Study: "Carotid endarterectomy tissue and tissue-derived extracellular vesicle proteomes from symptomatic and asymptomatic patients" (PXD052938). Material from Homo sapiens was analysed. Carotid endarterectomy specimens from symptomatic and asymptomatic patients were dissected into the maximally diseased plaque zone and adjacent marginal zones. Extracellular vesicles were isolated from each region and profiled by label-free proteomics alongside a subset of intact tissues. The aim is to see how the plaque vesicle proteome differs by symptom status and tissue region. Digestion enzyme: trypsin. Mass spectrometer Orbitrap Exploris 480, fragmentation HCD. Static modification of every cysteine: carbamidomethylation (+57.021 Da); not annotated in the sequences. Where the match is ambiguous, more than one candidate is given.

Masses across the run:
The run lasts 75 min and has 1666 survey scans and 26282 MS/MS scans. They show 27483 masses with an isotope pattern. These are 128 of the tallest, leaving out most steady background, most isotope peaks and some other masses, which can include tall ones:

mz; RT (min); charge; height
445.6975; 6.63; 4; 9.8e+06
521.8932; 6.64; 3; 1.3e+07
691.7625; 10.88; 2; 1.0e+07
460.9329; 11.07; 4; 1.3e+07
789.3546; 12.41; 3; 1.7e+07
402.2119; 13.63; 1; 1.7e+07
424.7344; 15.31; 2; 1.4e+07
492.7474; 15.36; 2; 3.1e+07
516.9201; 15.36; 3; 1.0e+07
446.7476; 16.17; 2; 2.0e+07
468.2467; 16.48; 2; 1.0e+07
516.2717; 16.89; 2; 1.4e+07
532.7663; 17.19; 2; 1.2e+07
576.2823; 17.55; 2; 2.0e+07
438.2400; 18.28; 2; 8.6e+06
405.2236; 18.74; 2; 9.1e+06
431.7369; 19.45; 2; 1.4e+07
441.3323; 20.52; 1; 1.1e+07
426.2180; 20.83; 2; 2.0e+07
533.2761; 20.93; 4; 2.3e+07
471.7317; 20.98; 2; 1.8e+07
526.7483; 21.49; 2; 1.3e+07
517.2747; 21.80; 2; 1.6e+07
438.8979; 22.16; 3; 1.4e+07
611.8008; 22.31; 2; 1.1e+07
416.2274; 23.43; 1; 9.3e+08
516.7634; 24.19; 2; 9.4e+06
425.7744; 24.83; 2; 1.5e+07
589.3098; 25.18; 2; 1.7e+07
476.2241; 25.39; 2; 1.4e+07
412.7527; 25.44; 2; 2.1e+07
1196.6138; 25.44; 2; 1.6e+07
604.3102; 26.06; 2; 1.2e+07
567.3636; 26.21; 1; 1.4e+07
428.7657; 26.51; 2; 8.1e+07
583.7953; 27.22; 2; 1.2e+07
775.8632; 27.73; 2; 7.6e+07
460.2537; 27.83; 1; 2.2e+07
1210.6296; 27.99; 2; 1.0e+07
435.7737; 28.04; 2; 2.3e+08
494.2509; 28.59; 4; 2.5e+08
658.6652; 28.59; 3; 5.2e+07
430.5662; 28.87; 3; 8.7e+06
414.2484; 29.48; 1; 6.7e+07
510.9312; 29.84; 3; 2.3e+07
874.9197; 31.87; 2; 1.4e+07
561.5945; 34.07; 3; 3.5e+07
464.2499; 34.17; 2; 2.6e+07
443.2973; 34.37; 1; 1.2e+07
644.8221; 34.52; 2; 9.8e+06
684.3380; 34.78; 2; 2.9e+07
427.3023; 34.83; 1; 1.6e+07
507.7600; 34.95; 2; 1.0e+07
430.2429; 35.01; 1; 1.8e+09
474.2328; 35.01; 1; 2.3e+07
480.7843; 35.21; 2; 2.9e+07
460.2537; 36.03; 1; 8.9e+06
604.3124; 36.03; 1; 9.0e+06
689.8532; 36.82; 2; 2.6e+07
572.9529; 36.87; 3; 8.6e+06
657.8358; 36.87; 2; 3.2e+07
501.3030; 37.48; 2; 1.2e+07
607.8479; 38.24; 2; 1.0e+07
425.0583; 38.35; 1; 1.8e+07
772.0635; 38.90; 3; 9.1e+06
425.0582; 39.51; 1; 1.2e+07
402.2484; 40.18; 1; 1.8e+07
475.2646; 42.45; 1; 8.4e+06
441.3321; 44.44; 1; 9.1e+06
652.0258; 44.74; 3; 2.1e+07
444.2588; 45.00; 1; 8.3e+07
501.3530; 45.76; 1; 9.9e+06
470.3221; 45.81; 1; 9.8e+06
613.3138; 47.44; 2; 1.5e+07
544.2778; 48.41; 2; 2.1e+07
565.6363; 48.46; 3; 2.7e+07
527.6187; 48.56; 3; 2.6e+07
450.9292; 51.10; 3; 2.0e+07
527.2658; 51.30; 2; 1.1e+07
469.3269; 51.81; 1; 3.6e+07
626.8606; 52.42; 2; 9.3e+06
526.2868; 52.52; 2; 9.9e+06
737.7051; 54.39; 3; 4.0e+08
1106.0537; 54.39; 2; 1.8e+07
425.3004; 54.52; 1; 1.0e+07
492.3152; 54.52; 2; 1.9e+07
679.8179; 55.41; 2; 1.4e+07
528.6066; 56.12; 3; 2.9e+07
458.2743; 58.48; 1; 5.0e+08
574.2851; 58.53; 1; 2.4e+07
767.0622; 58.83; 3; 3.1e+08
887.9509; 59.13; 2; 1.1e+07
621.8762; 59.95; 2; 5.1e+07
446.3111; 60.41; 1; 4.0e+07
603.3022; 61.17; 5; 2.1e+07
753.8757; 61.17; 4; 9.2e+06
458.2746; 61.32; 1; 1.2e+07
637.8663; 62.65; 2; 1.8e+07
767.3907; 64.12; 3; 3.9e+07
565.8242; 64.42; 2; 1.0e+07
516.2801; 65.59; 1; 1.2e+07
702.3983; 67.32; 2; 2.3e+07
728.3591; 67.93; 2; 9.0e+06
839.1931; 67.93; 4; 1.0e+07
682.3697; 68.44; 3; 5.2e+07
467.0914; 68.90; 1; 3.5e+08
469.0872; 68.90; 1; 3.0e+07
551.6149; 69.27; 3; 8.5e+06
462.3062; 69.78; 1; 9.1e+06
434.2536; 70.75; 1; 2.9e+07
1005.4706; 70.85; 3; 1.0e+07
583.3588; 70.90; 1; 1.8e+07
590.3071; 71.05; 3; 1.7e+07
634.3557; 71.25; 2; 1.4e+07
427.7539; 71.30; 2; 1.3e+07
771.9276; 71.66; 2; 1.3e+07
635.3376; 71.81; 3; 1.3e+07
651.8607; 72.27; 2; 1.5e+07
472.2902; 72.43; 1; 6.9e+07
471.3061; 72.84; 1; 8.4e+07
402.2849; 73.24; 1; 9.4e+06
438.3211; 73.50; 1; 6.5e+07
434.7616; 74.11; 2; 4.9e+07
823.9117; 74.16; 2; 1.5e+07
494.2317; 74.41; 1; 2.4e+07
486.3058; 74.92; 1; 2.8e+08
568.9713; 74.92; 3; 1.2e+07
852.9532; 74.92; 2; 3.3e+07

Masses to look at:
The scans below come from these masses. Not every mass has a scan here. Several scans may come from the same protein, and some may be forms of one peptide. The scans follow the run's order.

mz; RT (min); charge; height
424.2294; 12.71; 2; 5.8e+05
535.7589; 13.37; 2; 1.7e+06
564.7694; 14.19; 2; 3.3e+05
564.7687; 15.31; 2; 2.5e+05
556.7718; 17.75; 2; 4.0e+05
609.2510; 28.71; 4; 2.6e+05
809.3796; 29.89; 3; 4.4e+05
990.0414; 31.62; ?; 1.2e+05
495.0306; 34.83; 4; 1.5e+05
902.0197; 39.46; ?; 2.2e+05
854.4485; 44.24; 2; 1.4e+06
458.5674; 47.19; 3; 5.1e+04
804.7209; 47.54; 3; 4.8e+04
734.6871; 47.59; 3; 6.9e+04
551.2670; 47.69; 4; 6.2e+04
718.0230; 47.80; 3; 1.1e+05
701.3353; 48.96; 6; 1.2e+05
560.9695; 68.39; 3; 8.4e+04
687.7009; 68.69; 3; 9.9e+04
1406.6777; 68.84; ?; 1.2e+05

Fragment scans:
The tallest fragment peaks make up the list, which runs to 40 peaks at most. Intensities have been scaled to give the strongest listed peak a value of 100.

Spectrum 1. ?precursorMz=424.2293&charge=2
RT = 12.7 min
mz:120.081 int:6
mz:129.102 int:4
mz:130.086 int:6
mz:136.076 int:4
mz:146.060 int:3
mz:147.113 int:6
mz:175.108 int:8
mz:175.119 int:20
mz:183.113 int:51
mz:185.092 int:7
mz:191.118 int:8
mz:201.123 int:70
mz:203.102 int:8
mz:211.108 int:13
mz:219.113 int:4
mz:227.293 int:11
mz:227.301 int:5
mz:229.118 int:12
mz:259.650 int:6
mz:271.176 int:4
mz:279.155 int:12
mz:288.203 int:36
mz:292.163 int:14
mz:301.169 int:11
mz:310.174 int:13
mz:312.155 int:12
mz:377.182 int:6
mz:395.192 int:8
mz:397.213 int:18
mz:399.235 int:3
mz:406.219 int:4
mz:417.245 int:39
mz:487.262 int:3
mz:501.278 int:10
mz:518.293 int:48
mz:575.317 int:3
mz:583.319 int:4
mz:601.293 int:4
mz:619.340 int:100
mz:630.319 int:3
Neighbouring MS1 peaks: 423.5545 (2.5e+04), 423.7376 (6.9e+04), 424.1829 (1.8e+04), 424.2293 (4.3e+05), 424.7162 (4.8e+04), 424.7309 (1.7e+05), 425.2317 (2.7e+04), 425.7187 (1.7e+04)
Fragment assignments:
mz,ion
175.119,y1 +R
288.203,y2 +I
417.245,y3 +E
518.293,y4 +T
259.650,y4 2+
619.340,y5 +T
310.174,y5 2+
229.118,b2 +EV
271.176,y2-NH3
399.235,y3-H2O
301.169,y5-H2O 2+
211.108,b2-H2O
312.155,b3-H2O
201.123,a2
175.108,int. TT-CO
185.092,int. TT-H2O
203.102,int. TT
Sequence: EVTTEIR
Match probability: 99%

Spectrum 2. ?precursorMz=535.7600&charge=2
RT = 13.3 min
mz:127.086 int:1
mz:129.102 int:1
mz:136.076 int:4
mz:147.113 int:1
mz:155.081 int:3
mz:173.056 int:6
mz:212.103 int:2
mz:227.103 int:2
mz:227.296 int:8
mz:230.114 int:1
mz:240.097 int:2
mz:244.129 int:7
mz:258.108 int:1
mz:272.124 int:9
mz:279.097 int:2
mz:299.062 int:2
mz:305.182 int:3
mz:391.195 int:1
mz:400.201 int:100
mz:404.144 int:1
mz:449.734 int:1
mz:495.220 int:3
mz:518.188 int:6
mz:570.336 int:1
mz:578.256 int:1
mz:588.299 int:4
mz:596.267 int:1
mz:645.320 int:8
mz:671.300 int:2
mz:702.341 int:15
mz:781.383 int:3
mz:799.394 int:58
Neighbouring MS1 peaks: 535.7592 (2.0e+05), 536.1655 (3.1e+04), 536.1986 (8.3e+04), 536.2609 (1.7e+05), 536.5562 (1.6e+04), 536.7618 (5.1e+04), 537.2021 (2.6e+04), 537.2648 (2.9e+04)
Fragment assignments:
mz,ion
147.113,y1 +K
305.182,y3 +TG
588.299,y6 +PGE
645.320,y7 +G
702.341,y8 +G
799.394,y9 +P
400.201,y9 2+
449.734,y10 2+ +V
173.056,b2 +DG
272.124,b3 +V
129.102,y1-H2O
781.383,y9-H2O
391.195,y9-H2O 2+
244.129,a3
127.086,int. PG-CO
155.081,int. PG
212.103,int. PGG
495.220,int. PGGPGE
Sequence: DGVPGGPGETGK
Match probability: 99%

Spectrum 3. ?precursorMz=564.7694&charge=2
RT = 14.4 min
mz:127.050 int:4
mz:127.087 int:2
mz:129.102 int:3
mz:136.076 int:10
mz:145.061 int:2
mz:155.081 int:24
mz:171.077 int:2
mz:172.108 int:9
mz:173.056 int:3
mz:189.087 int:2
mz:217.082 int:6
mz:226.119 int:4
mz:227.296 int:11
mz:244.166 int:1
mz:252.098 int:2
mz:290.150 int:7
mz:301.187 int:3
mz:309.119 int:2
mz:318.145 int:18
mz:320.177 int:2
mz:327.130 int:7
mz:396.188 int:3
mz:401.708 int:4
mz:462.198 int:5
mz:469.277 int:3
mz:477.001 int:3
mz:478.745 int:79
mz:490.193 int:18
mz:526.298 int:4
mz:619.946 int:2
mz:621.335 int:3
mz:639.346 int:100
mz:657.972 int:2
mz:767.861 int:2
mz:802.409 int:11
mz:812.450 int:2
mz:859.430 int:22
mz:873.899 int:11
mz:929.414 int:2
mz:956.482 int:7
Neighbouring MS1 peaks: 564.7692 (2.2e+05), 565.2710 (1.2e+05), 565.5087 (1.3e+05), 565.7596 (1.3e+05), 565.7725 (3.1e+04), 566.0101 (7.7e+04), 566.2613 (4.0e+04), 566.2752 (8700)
Fragment assignments:
mz,ion
244.166,y2 +PK
301.187,y3 +G
469.277,y5 +PA
526.298,y6 +G
639.346,y7 +P[Oxidation]
320.177,y7 2+
802.409,y8 +Y
401.708,y8 2+
859.430,y9 +G
956.482,y10 +P
478.745,y10 2+
173.056,b2 +GD
327.130,b4 +PG
490.193,b5 +Y
129.102,y1-H2O
252.098,b3-H2O
309.119,b4-H2O
145.061,a2
462.198,a5
127.087,int. PG-CO
155.081,int. PG
171.077,int. P[Oxidation]G
226.119,int. GPA
318.145,int. PGY
396.188,int. P[Oxidation]GPAG
136.076,imm. Y
Sequence: GDPGYP[Oxidation]GPAGPK
Match probability: 90%

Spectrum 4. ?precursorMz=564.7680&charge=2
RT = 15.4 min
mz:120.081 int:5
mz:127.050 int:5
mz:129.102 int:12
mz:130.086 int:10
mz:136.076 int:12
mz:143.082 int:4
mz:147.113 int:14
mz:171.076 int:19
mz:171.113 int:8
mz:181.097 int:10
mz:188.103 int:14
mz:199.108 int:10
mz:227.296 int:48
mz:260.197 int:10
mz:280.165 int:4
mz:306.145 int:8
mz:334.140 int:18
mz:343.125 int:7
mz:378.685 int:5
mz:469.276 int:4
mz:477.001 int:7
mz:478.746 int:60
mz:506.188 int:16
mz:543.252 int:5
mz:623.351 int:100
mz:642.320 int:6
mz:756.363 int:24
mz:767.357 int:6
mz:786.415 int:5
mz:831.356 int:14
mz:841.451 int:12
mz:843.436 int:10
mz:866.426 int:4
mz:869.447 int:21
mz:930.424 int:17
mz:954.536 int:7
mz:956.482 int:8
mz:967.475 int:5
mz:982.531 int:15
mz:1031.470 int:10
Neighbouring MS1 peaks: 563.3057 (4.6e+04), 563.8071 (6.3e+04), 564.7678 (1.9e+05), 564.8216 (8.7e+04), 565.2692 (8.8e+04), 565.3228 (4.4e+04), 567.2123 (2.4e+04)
The same precursor as scan 3. A modification may sit on another residue here, which would move the fragments between the two sites. Shared peaks include that scan's y5, y10 and y10 2+.
Fragment assignments:
mz,ion
147.113,y1 +K
469.276,y5
623.351,y7 +PG
786.415,y8 +Y
843.436,y9 +G
956.482,y10 +P[Oxidation]
478.746,y10 2+
343.125,b4
506.188,b5 +Y
129.102,y1-H2O
130.086,y1-NH3
143.082,int. P[Oxidation]G-CO
171.076,int. P[Oxidation]G
334.140,int. P[Oxidation]GY
136.076,imm. Y
Sequence: GDP[Oxidation]GYPGPAGPK
Match probability: 90%

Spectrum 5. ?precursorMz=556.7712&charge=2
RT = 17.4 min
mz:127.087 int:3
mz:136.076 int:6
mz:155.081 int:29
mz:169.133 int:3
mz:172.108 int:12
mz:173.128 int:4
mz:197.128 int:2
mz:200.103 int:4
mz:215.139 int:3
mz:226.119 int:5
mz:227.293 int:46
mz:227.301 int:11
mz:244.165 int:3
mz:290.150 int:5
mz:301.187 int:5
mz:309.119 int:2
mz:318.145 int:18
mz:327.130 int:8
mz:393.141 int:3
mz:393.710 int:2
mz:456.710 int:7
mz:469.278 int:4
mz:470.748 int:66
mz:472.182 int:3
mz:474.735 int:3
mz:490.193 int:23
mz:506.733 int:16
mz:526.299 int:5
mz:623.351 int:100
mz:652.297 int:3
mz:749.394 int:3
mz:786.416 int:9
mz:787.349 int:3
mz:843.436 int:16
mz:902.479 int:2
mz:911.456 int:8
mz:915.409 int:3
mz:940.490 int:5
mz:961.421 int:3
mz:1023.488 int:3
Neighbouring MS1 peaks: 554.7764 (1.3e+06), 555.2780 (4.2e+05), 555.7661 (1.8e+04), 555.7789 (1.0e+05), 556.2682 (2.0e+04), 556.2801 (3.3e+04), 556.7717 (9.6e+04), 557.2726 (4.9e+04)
Relative to scan 4, the neutral mass is about 15.99 Da lighter. Recurring here: scan 4's y5, y7, y8 and y9. Shifted by that mass, divided by the ion's charge: scan 4's b4 to 327.130, b5 to 490.193, y10 to 940.490, y10 2+ to 470.748.
Fragment assignments:
mz,ion
244.165,y2 +PK
301.187,y3 +G
469.278,y5 +PA
526.299,y6 +G
623.351,y7 +P
786.416,y8 +Y
393.710,y8 2+
843.436,y9 +G
940.490,y10 +P
470.748,y10 2+
327.130,b4
490.193,b5 +Y
309.119,b4-H2O
472.182,b5-H2O
127.087,int. PG-CO
155.081,int. PG
226.119,int. GPA
318.145,int. PGY
136.076,imm. Y
Sequence: GDPGYPGPAGPK
Match probability: 99%

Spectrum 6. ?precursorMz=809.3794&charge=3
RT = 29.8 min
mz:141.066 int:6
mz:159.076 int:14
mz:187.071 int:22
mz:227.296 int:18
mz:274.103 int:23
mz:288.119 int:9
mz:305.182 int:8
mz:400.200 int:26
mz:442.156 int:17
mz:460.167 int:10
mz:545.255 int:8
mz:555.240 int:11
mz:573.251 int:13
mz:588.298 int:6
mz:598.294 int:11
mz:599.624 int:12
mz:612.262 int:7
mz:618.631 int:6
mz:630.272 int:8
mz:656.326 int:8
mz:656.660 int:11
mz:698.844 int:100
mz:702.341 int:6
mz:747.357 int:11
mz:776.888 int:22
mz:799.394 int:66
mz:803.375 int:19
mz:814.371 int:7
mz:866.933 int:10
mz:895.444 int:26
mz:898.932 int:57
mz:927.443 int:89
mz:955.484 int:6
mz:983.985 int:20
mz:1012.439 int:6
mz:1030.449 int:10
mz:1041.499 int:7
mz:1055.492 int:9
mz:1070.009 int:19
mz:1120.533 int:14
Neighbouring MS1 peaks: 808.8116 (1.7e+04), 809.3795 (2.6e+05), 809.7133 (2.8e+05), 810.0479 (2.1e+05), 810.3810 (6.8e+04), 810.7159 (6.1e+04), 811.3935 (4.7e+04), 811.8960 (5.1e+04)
Relative to scan 2, this peptide measures about 1355.61 Da heavier. The peaks in common include scan 2's y3, y6, y8, y9 and y9 2+.
Fragment assignments:
mz,ion
305.182,y3 +TGK
588.298,y6 +PGE
702.341,y8 +GG
799.394,y9 +P
400.200,y9 2+
955.484,y11 +GV
698.844,y15 2+
776.888,y17 2+ +GV
898.932,y19 2+ +PM[Oxidation]
927.443,y20 2+ +G
983.985,y21 2+ +L
1041.499,y22 2+ +D
1070.009,y23 2+ +G
1120.533,y24 2+ +T
747.357,y24 3+
187.071,b2 +GE
288.119,b3 +T
460.167,b5 +GD
573.251,b6 +L
630.272,b7 +G
1030.449,b11
814.371,b17 2+
866.933,y19-CH4SO 2+
895.444,y20-CH4SO 2+
442.156,b5-H2O
555.240,b6-H2O
612.262,b7-H2O
1012.439,b11-H2O
159.076,a2
545.255,a6
803.375,parent-H2O 3+
274.103,int. TGD
598.294,int. P[Oxidation]GRDGV
Sequence: GETGDLGPM[Oxidation]GVP[Oxidation]GRDGVPGGPGETGK
Match probability: 50%
Not ruled out: GETGDLGP[Oxidation]MGVP[Oxidation]GRDGVPGGPGETGK 20%; something else 30%

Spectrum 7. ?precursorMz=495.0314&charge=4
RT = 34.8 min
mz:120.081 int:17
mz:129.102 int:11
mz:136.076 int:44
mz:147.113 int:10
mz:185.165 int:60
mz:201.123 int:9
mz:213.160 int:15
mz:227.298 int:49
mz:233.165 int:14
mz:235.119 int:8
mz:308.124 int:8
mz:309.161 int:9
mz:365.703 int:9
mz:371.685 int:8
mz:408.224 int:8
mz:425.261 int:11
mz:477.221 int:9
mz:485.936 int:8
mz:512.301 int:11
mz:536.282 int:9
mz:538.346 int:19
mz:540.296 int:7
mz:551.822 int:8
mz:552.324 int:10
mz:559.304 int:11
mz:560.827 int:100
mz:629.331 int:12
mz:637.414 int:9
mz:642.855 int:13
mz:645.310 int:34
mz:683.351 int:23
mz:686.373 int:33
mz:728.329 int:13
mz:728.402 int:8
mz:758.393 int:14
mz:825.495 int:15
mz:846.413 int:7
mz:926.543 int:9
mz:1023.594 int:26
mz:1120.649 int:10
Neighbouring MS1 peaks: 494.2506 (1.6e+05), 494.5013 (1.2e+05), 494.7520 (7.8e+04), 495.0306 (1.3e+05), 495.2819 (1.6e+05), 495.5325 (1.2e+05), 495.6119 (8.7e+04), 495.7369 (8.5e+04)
Fragment assignments:
mz,ion
425.261,y3 +HIR
538.346,y4 +I
637.414,y5 +V
825.495,y7 +ST
926.543,y8 +T
1023.594,y9 +P
512.301,y9 2+
1120.649,y10 +P
560.827,y10 2+
213.160,b2 +VL
551.822,y10-H2O 2+
185.165,a2
201.123,int. TV
235.119,int. PH
552.324,y10-H2O 2+ M+1
Sequence: VLGAPHNPAPPTSTVIHIR
Match probability: 90%

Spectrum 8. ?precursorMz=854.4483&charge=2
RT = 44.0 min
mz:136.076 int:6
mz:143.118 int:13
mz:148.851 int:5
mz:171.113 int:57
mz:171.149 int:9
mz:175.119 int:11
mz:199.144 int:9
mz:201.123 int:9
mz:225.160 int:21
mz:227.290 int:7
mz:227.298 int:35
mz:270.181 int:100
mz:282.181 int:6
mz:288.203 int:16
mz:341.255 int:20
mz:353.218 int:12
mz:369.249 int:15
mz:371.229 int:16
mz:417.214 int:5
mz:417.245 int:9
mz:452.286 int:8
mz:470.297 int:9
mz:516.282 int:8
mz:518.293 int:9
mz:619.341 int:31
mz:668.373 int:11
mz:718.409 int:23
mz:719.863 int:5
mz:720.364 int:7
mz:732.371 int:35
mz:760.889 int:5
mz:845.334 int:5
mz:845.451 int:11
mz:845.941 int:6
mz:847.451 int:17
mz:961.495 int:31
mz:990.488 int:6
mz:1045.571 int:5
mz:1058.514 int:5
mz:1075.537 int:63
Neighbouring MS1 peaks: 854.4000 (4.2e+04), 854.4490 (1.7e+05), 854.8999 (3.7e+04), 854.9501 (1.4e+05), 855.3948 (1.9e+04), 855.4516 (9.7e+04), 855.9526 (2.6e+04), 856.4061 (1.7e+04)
Relative to scan 1, the neutral mass is about 860.44 Da heavier. The peaks in common include that scan's y1, y2, y3, y4 and y5.
Fragment assignments:
mz,ion
175.119,y1 +R
288.203,y2 +I
417.245,y3 +E
518.293,y4 +T
619.341,y5 +T
718.409,y6 +V
847.451,y7 +E
961.495,y8 +N
1075.537,y9 +N
719.863,y12 2+ +VTY
171.113,b2 +VA
270.181,b3 +V
369.249,b4 +V
470.297,b5 +T
990.488,b9
1058.514,y9-NH3
760.889,y13-NH3 2+
452.286,b5-H2O
143.118,a2
341.255,a4
845.451,parent-H2O 2+
845.941,parent-NH3 2+
171.149,int. VV-CO
199.144,int. VV
201.123,int. VT
371.229,int. AVVT
136.076,imm. Y
720.364,y12 2+ M+1
Sequence: VAVVTYNNEVTTEIR
Match probability: 99%

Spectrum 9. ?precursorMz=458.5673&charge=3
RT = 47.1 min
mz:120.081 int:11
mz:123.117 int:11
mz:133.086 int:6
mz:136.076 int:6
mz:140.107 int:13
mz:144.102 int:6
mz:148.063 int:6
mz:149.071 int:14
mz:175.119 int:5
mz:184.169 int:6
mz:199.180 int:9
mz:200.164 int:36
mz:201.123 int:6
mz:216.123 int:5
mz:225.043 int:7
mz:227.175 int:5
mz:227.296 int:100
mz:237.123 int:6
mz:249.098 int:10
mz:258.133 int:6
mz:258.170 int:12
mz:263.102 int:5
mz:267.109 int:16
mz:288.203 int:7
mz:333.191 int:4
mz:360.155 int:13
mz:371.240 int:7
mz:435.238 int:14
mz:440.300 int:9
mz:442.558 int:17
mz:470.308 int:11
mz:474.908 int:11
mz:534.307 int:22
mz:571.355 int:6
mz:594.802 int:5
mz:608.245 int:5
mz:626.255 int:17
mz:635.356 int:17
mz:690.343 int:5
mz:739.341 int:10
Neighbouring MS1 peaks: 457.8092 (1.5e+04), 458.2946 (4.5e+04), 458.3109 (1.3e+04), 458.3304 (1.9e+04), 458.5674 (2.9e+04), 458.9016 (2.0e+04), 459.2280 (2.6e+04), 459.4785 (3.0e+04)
Fragment assignments:
mz,ion
175.119,y1 +R
288.203,y2 +I
435.238,y3 +M[Oxidation]
534.307,y4 +V
635.356,y5 +T
267.109,b2 +EH
626.255,b5 +PFD
739.341,b6 +I
371.240,y3-CH4SO
470.308,y4-CH4SO
571.355,y5-CH4SO
249.098,b2-H2O
608.245,b5-H2O
360.155,int. PFD
120.081,imm. F
Sequence: EHPFDITVM[Oxidation]IR
Match probability: 99%

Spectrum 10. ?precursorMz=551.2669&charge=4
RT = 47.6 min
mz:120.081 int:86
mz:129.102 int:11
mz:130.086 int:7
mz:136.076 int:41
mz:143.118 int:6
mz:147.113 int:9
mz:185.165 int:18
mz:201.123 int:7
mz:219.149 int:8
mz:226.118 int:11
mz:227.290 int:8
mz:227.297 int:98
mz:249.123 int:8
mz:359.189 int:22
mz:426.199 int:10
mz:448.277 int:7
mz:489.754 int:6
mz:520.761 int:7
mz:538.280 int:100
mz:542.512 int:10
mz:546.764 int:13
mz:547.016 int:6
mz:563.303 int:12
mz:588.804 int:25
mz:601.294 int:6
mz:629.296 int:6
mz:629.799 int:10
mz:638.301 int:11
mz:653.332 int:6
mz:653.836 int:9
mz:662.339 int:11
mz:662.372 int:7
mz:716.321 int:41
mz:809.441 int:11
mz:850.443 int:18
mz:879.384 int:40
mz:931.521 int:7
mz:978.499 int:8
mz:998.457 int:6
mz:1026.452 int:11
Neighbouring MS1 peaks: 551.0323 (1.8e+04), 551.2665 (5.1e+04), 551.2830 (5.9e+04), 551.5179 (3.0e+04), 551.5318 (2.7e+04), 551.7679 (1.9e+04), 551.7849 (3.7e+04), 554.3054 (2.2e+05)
Fragment assignments:
mz,ion
147.113,y1 +K
850.443,y7
978.499,y8 +Q
489.754,y8 2+
538.280,y9 2+ +P
359.189,y9 3+
588.804,y10 2+ +T
662.339,y11 2+ +F
601.294,b5
716.321,b6 +D
879.384,b7 +Y
1026.452,b8 +F
129.102,y1-H2O
130.086,y1-NH3
653.332,y11-H2O 2+
249.123,b4-NH3 2+
201.123,a2
998.457,a8
546.764,parent-H2O 4+
547.016,parent-NH3 4+
226.118,int. PQ
120.081,imm. F
136.076,imm. Y
653.836,y11-H2O 2+ M+1
Sequence: DIRESDYFTPQGEFRVDK
Match probability: 90%

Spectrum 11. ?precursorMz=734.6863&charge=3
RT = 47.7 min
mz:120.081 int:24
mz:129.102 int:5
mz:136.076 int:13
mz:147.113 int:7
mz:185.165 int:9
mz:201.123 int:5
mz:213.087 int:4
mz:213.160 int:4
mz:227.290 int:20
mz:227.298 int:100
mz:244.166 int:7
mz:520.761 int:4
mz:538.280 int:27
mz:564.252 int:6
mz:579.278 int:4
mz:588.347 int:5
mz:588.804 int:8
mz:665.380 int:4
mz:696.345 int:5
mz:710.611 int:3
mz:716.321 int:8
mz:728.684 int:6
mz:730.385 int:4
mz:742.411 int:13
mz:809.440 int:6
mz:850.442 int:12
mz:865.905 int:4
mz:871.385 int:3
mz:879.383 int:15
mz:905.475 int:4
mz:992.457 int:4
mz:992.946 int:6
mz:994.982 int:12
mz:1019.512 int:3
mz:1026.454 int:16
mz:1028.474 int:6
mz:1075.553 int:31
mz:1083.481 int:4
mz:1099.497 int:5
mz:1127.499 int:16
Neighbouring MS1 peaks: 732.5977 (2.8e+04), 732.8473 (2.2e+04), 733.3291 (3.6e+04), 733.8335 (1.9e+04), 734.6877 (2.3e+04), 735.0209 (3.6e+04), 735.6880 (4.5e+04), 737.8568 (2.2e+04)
The same neutral mass as scan 10, at another charge and at about the same time. The peaks in common include that scan's b6, b7, b8, y1, y7, y9 2+ and y10 2+.
Fragment assignments:
mz,ion
147.113,y1 +K
850.442,y7
1075.553,y9 +PQ
538.280,y9 2+
588.804,y10 2+ +T
696.345,y17 3+
716.321,b6
879.383,b7 +Y
1026.454,b8 +F
1127.499,b9 +T
564.252,b9 2+
1028.474,b17 2+
129.102,y1-H2O
201.123,a2
728.684,parent-H2O 3+
120.081,imm. F
136.076,imm. Y
Sequence: DIRESDYFTPQGEFRVDK
Match probability: 90%

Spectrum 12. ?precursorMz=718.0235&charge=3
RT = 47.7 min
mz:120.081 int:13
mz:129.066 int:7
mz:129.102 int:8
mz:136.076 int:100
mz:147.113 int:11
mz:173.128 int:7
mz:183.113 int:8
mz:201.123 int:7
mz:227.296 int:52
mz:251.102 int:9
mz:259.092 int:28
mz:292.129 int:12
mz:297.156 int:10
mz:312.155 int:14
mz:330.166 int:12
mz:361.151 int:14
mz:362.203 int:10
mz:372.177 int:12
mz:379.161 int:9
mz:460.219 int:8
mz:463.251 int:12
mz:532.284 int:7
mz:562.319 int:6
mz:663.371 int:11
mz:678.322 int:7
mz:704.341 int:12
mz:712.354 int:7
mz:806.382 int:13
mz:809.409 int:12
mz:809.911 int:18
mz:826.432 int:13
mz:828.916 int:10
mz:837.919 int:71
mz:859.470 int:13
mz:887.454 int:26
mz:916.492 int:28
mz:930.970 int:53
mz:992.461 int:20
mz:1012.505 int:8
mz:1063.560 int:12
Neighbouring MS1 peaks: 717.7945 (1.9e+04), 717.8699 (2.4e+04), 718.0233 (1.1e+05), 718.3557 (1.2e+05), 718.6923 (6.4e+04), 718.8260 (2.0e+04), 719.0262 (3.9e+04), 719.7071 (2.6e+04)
Fragment assignments:
mz,ion
147.113,y1 +K
362.203,y3 +SQ
463.251,y4 +T
562.319,y5 +V
663.371,y6 +T
826.432,y7 +Y
704.341,y12 2+
809.409,y14 2+ +PL
837.919,y15 2+ +G
887.454,y16 2+ +V
930.970,y17 2+ +S
1012.505,y18 2+ +Y
129.066,b2 +GA
292.129,b3 +Y
379.161,b4 +S
129.102,y1-H2O
828.916,y15-H2O 2+
361.151,b4-H2O
460.219,b5-H2O
712.354,parent-NH3 3+
173.128,int. TV-CO
183.113,int. TV-H2O
201.123,int. TV
251.102,int. YS
136.076,imm. Y
809.911,y14 2+ M+1
Sequence: GAYSVGPLHSDLEYTVTSQK
Match probability: 99%

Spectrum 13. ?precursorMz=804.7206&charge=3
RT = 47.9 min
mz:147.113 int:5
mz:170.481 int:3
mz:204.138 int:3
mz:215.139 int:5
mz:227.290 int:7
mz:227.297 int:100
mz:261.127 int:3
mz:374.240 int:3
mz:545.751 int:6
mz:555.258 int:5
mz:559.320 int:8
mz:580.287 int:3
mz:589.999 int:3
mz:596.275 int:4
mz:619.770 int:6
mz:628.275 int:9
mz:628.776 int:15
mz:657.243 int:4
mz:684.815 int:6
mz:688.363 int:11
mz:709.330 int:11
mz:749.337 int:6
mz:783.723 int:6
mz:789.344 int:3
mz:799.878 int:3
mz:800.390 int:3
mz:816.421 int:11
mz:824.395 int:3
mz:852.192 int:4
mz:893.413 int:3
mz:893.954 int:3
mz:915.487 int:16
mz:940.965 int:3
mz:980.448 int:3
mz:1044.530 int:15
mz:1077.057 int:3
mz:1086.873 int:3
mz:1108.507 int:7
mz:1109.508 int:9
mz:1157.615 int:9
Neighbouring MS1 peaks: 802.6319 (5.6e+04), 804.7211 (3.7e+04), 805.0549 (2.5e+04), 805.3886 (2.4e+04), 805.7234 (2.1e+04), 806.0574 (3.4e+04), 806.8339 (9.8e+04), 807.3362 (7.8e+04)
Fragment assignments:
mz,ion
147.113,y1 +K
374.240,y3 +NL
559.320,y5 +GQ
688.363,y6 +E
816.421,y7 +Q
915.487,y8 +V
1044.530,y9 +E
1157.615,y10 +I
580.287,b4
709.330,b5 +E
893.413,b7 +PS
980.448,b8 +S
1108.507,b9 +Q
628.275,b10 2+ +M[Oxidation]
684.815,b11 2+ +I
749.337,b12 2+ +E
545.751,b9-H2O 2+
261.127,int. M[Oxidation]I
1109.508,b9 M+1
Sequence: EFRFEPSSQM[Oxidation]IEVQEGQNLK
Match probability: 99%

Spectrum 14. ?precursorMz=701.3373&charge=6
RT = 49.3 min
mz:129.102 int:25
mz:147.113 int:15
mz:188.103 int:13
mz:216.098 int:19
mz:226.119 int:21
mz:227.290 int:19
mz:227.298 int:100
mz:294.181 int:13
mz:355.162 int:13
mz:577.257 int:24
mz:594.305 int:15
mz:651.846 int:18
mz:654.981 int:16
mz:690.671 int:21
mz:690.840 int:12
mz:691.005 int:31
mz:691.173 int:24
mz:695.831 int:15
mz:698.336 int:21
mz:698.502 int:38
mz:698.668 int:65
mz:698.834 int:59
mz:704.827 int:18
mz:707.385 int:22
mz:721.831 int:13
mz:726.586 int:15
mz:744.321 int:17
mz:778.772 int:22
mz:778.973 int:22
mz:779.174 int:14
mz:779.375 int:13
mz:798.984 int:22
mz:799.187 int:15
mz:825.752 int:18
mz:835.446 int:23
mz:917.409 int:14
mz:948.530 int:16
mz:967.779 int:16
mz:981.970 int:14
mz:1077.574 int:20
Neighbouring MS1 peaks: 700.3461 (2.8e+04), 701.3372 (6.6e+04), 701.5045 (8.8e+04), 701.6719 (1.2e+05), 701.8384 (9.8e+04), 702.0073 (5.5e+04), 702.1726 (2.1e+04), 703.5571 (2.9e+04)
Fragment assignments:
mz,ion
147.113,y1 +K
294.181,y2 +F
594.305,y4 +HY
707.385,y5 +L
835.446,y6 +Q
948.530,y7 +L
1077.574,y8 +E
651.846,y10 2+ +PQ
981.970,y16 2+
654.981,y16 3+
216.098,b2 +NT
744.321,b12 2+
577.257,b14 3+ +LE
967.779,b25 3+
129.102,y1-H2O
188.103,a2
690.671,parent-CH4SO 6+
698.336,parent-H2O 6+
698.502,parent-NH3 6+
355.162,int. PQE
690.840,parent-CH4SO 6+ M+1
691.005,parent-CH4SO 6+ M+2
691.173,parent-CH4SO 6+ M+3
698.668,parent-NH3 6+ M+1
698.834,parent-NH3 6+ M+2
Sequence: NTVHDQEHIM[Oxidation]EHLEGVINKPEAEM[Oxidation]SPQELQLHYFK
Match probability: 90%

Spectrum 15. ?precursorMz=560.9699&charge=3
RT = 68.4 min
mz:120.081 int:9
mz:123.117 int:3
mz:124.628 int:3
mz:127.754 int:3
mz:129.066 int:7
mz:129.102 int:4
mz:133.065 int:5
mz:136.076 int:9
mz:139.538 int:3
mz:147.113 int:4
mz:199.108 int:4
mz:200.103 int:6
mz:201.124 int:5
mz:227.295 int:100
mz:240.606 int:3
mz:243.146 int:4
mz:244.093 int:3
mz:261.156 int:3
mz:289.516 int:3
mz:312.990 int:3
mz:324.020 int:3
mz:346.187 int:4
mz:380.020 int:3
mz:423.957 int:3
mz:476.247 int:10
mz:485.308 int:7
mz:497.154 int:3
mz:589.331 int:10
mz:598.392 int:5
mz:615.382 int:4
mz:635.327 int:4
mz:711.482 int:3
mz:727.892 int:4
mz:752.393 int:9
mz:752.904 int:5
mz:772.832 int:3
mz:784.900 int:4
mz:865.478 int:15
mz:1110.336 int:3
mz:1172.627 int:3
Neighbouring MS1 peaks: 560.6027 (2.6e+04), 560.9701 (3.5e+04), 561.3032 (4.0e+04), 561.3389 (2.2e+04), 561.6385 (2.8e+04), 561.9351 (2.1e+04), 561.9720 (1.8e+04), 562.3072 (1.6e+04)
Fragment assignments:
mz,ion
147.113,y1 +K
261.156,y2 +N
476.247,y4 +SQ
589.331,y5 +L
752.393,y6 +Y
865.478,y7 +L
129.066,b2 +GA
200.103,b3 +A
129.102,y1-H2O
243.146,y2-H2O
120.081,imm. F
136.076,imm. Y
Sequence: GAAASPTFLLYLSQNK
Match probability: 99%

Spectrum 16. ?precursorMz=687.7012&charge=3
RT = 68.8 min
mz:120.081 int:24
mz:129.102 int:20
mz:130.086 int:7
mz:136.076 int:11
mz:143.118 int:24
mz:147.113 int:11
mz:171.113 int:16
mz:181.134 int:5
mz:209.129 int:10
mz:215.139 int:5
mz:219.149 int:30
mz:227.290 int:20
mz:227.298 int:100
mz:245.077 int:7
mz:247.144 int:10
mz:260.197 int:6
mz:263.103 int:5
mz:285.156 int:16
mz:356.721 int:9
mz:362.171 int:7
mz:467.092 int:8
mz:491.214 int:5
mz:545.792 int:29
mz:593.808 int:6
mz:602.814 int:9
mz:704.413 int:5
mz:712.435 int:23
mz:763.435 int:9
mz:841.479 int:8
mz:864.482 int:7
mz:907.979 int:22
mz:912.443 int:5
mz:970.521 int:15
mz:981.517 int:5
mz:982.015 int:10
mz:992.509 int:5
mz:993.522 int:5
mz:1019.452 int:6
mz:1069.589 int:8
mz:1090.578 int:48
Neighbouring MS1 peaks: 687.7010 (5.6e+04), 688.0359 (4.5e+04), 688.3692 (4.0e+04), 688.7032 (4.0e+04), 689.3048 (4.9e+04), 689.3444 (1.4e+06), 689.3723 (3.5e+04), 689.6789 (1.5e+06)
Fragment assignments:
mz,ion
147.113,y1 +K
260.197,y2 +I
712.435,y6
356.721,y6 2+
841.479,y7 +E
970.521,y8 +E
1069.589,y9 +V
907.979,y15 2+
981.517,y16 2+ +F
247.144,b2 +VF
362.171,b3 +D
491.214,b4 +E
992.509,b8
129.102,y1-H2O
130.086,y1-NH3
219.149,a2
120.081,imm. F
982.015,y16 2+ M+1
993.522,b8 M+1
Sequence: VFDEFKP[Oxidation]LVEEPQNLIK
Match probability: 60%
Not ruled out: something else 40%

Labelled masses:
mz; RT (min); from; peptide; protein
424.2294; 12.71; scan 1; EVTTEIR; COL6A3
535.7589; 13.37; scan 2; DGVPGGPGETGK; COL6A3
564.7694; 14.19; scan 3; GDPGYP[Oxidation]GPAGPK; COL6A3
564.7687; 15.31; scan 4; GDP[Oxidation]GYPGPAGPK; COL6A3
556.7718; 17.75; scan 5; GDPGYPGPAGPK; COL6A3
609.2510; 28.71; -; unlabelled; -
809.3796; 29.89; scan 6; GETGDLGPM[Oxidation]GVP[Oxidation]GRDGVPGGPGETGK (uncertain); COL6A3, if the peptide is right
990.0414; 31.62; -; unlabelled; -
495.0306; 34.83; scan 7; VLGAPHNPAPPTSTVIHIR; IFITM3
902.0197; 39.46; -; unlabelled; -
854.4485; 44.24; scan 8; VAVVTYNNEVTTEIR; COL6A3
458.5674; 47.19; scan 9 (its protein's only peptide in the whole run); EHPFDITVM[Oxidation]IR; GPR108 (rests on one peptide)
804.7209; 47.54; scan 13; EFRFEPSSQM[Oxidation]IEVQEGQNLK; NOMO1 (or a close relative)
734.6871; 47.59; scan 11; DIRESDYFTPQGEFRVDK; STT3B
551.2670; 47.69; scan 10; DIRESDYFTPQGEFRVDK; STT3B
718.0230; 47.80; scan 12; GAYSVGPLHSDLEYTVTSQK; NOMO1 (or a close relative)
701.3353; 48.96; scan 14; NTVHDQEHIM[Oxidation]EHLEGVINKPEAEM[Oxidation]SPQELQLHYFK; MCFD2
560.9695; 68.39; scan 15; GAAASPTFLLYLSQNK; CD8A
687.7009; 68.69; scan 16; VFDEFKP[Oxidation]LVEEPQNLIK (uncertain); ALB, if the peptide is right
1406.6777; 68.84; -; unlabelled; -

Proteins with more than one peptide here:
- Scans 1, 2, 3, 4, 5 and 8: 4 peptides of Collagen alpha-3(VI) chain (COL6A3, P12111). These scans cover residues 2185-2196, 2356-2367 and 2445-2459 of its 3177 residues. Scan 6 may belong here too.
- Scans 12 and 13: 2 peptides of BOS complex subunit NOMO1 (NOMO1, Q15155). These scans cover residues 836-855 and 932-951 of its 1222 residues. Each could also come from a close relative.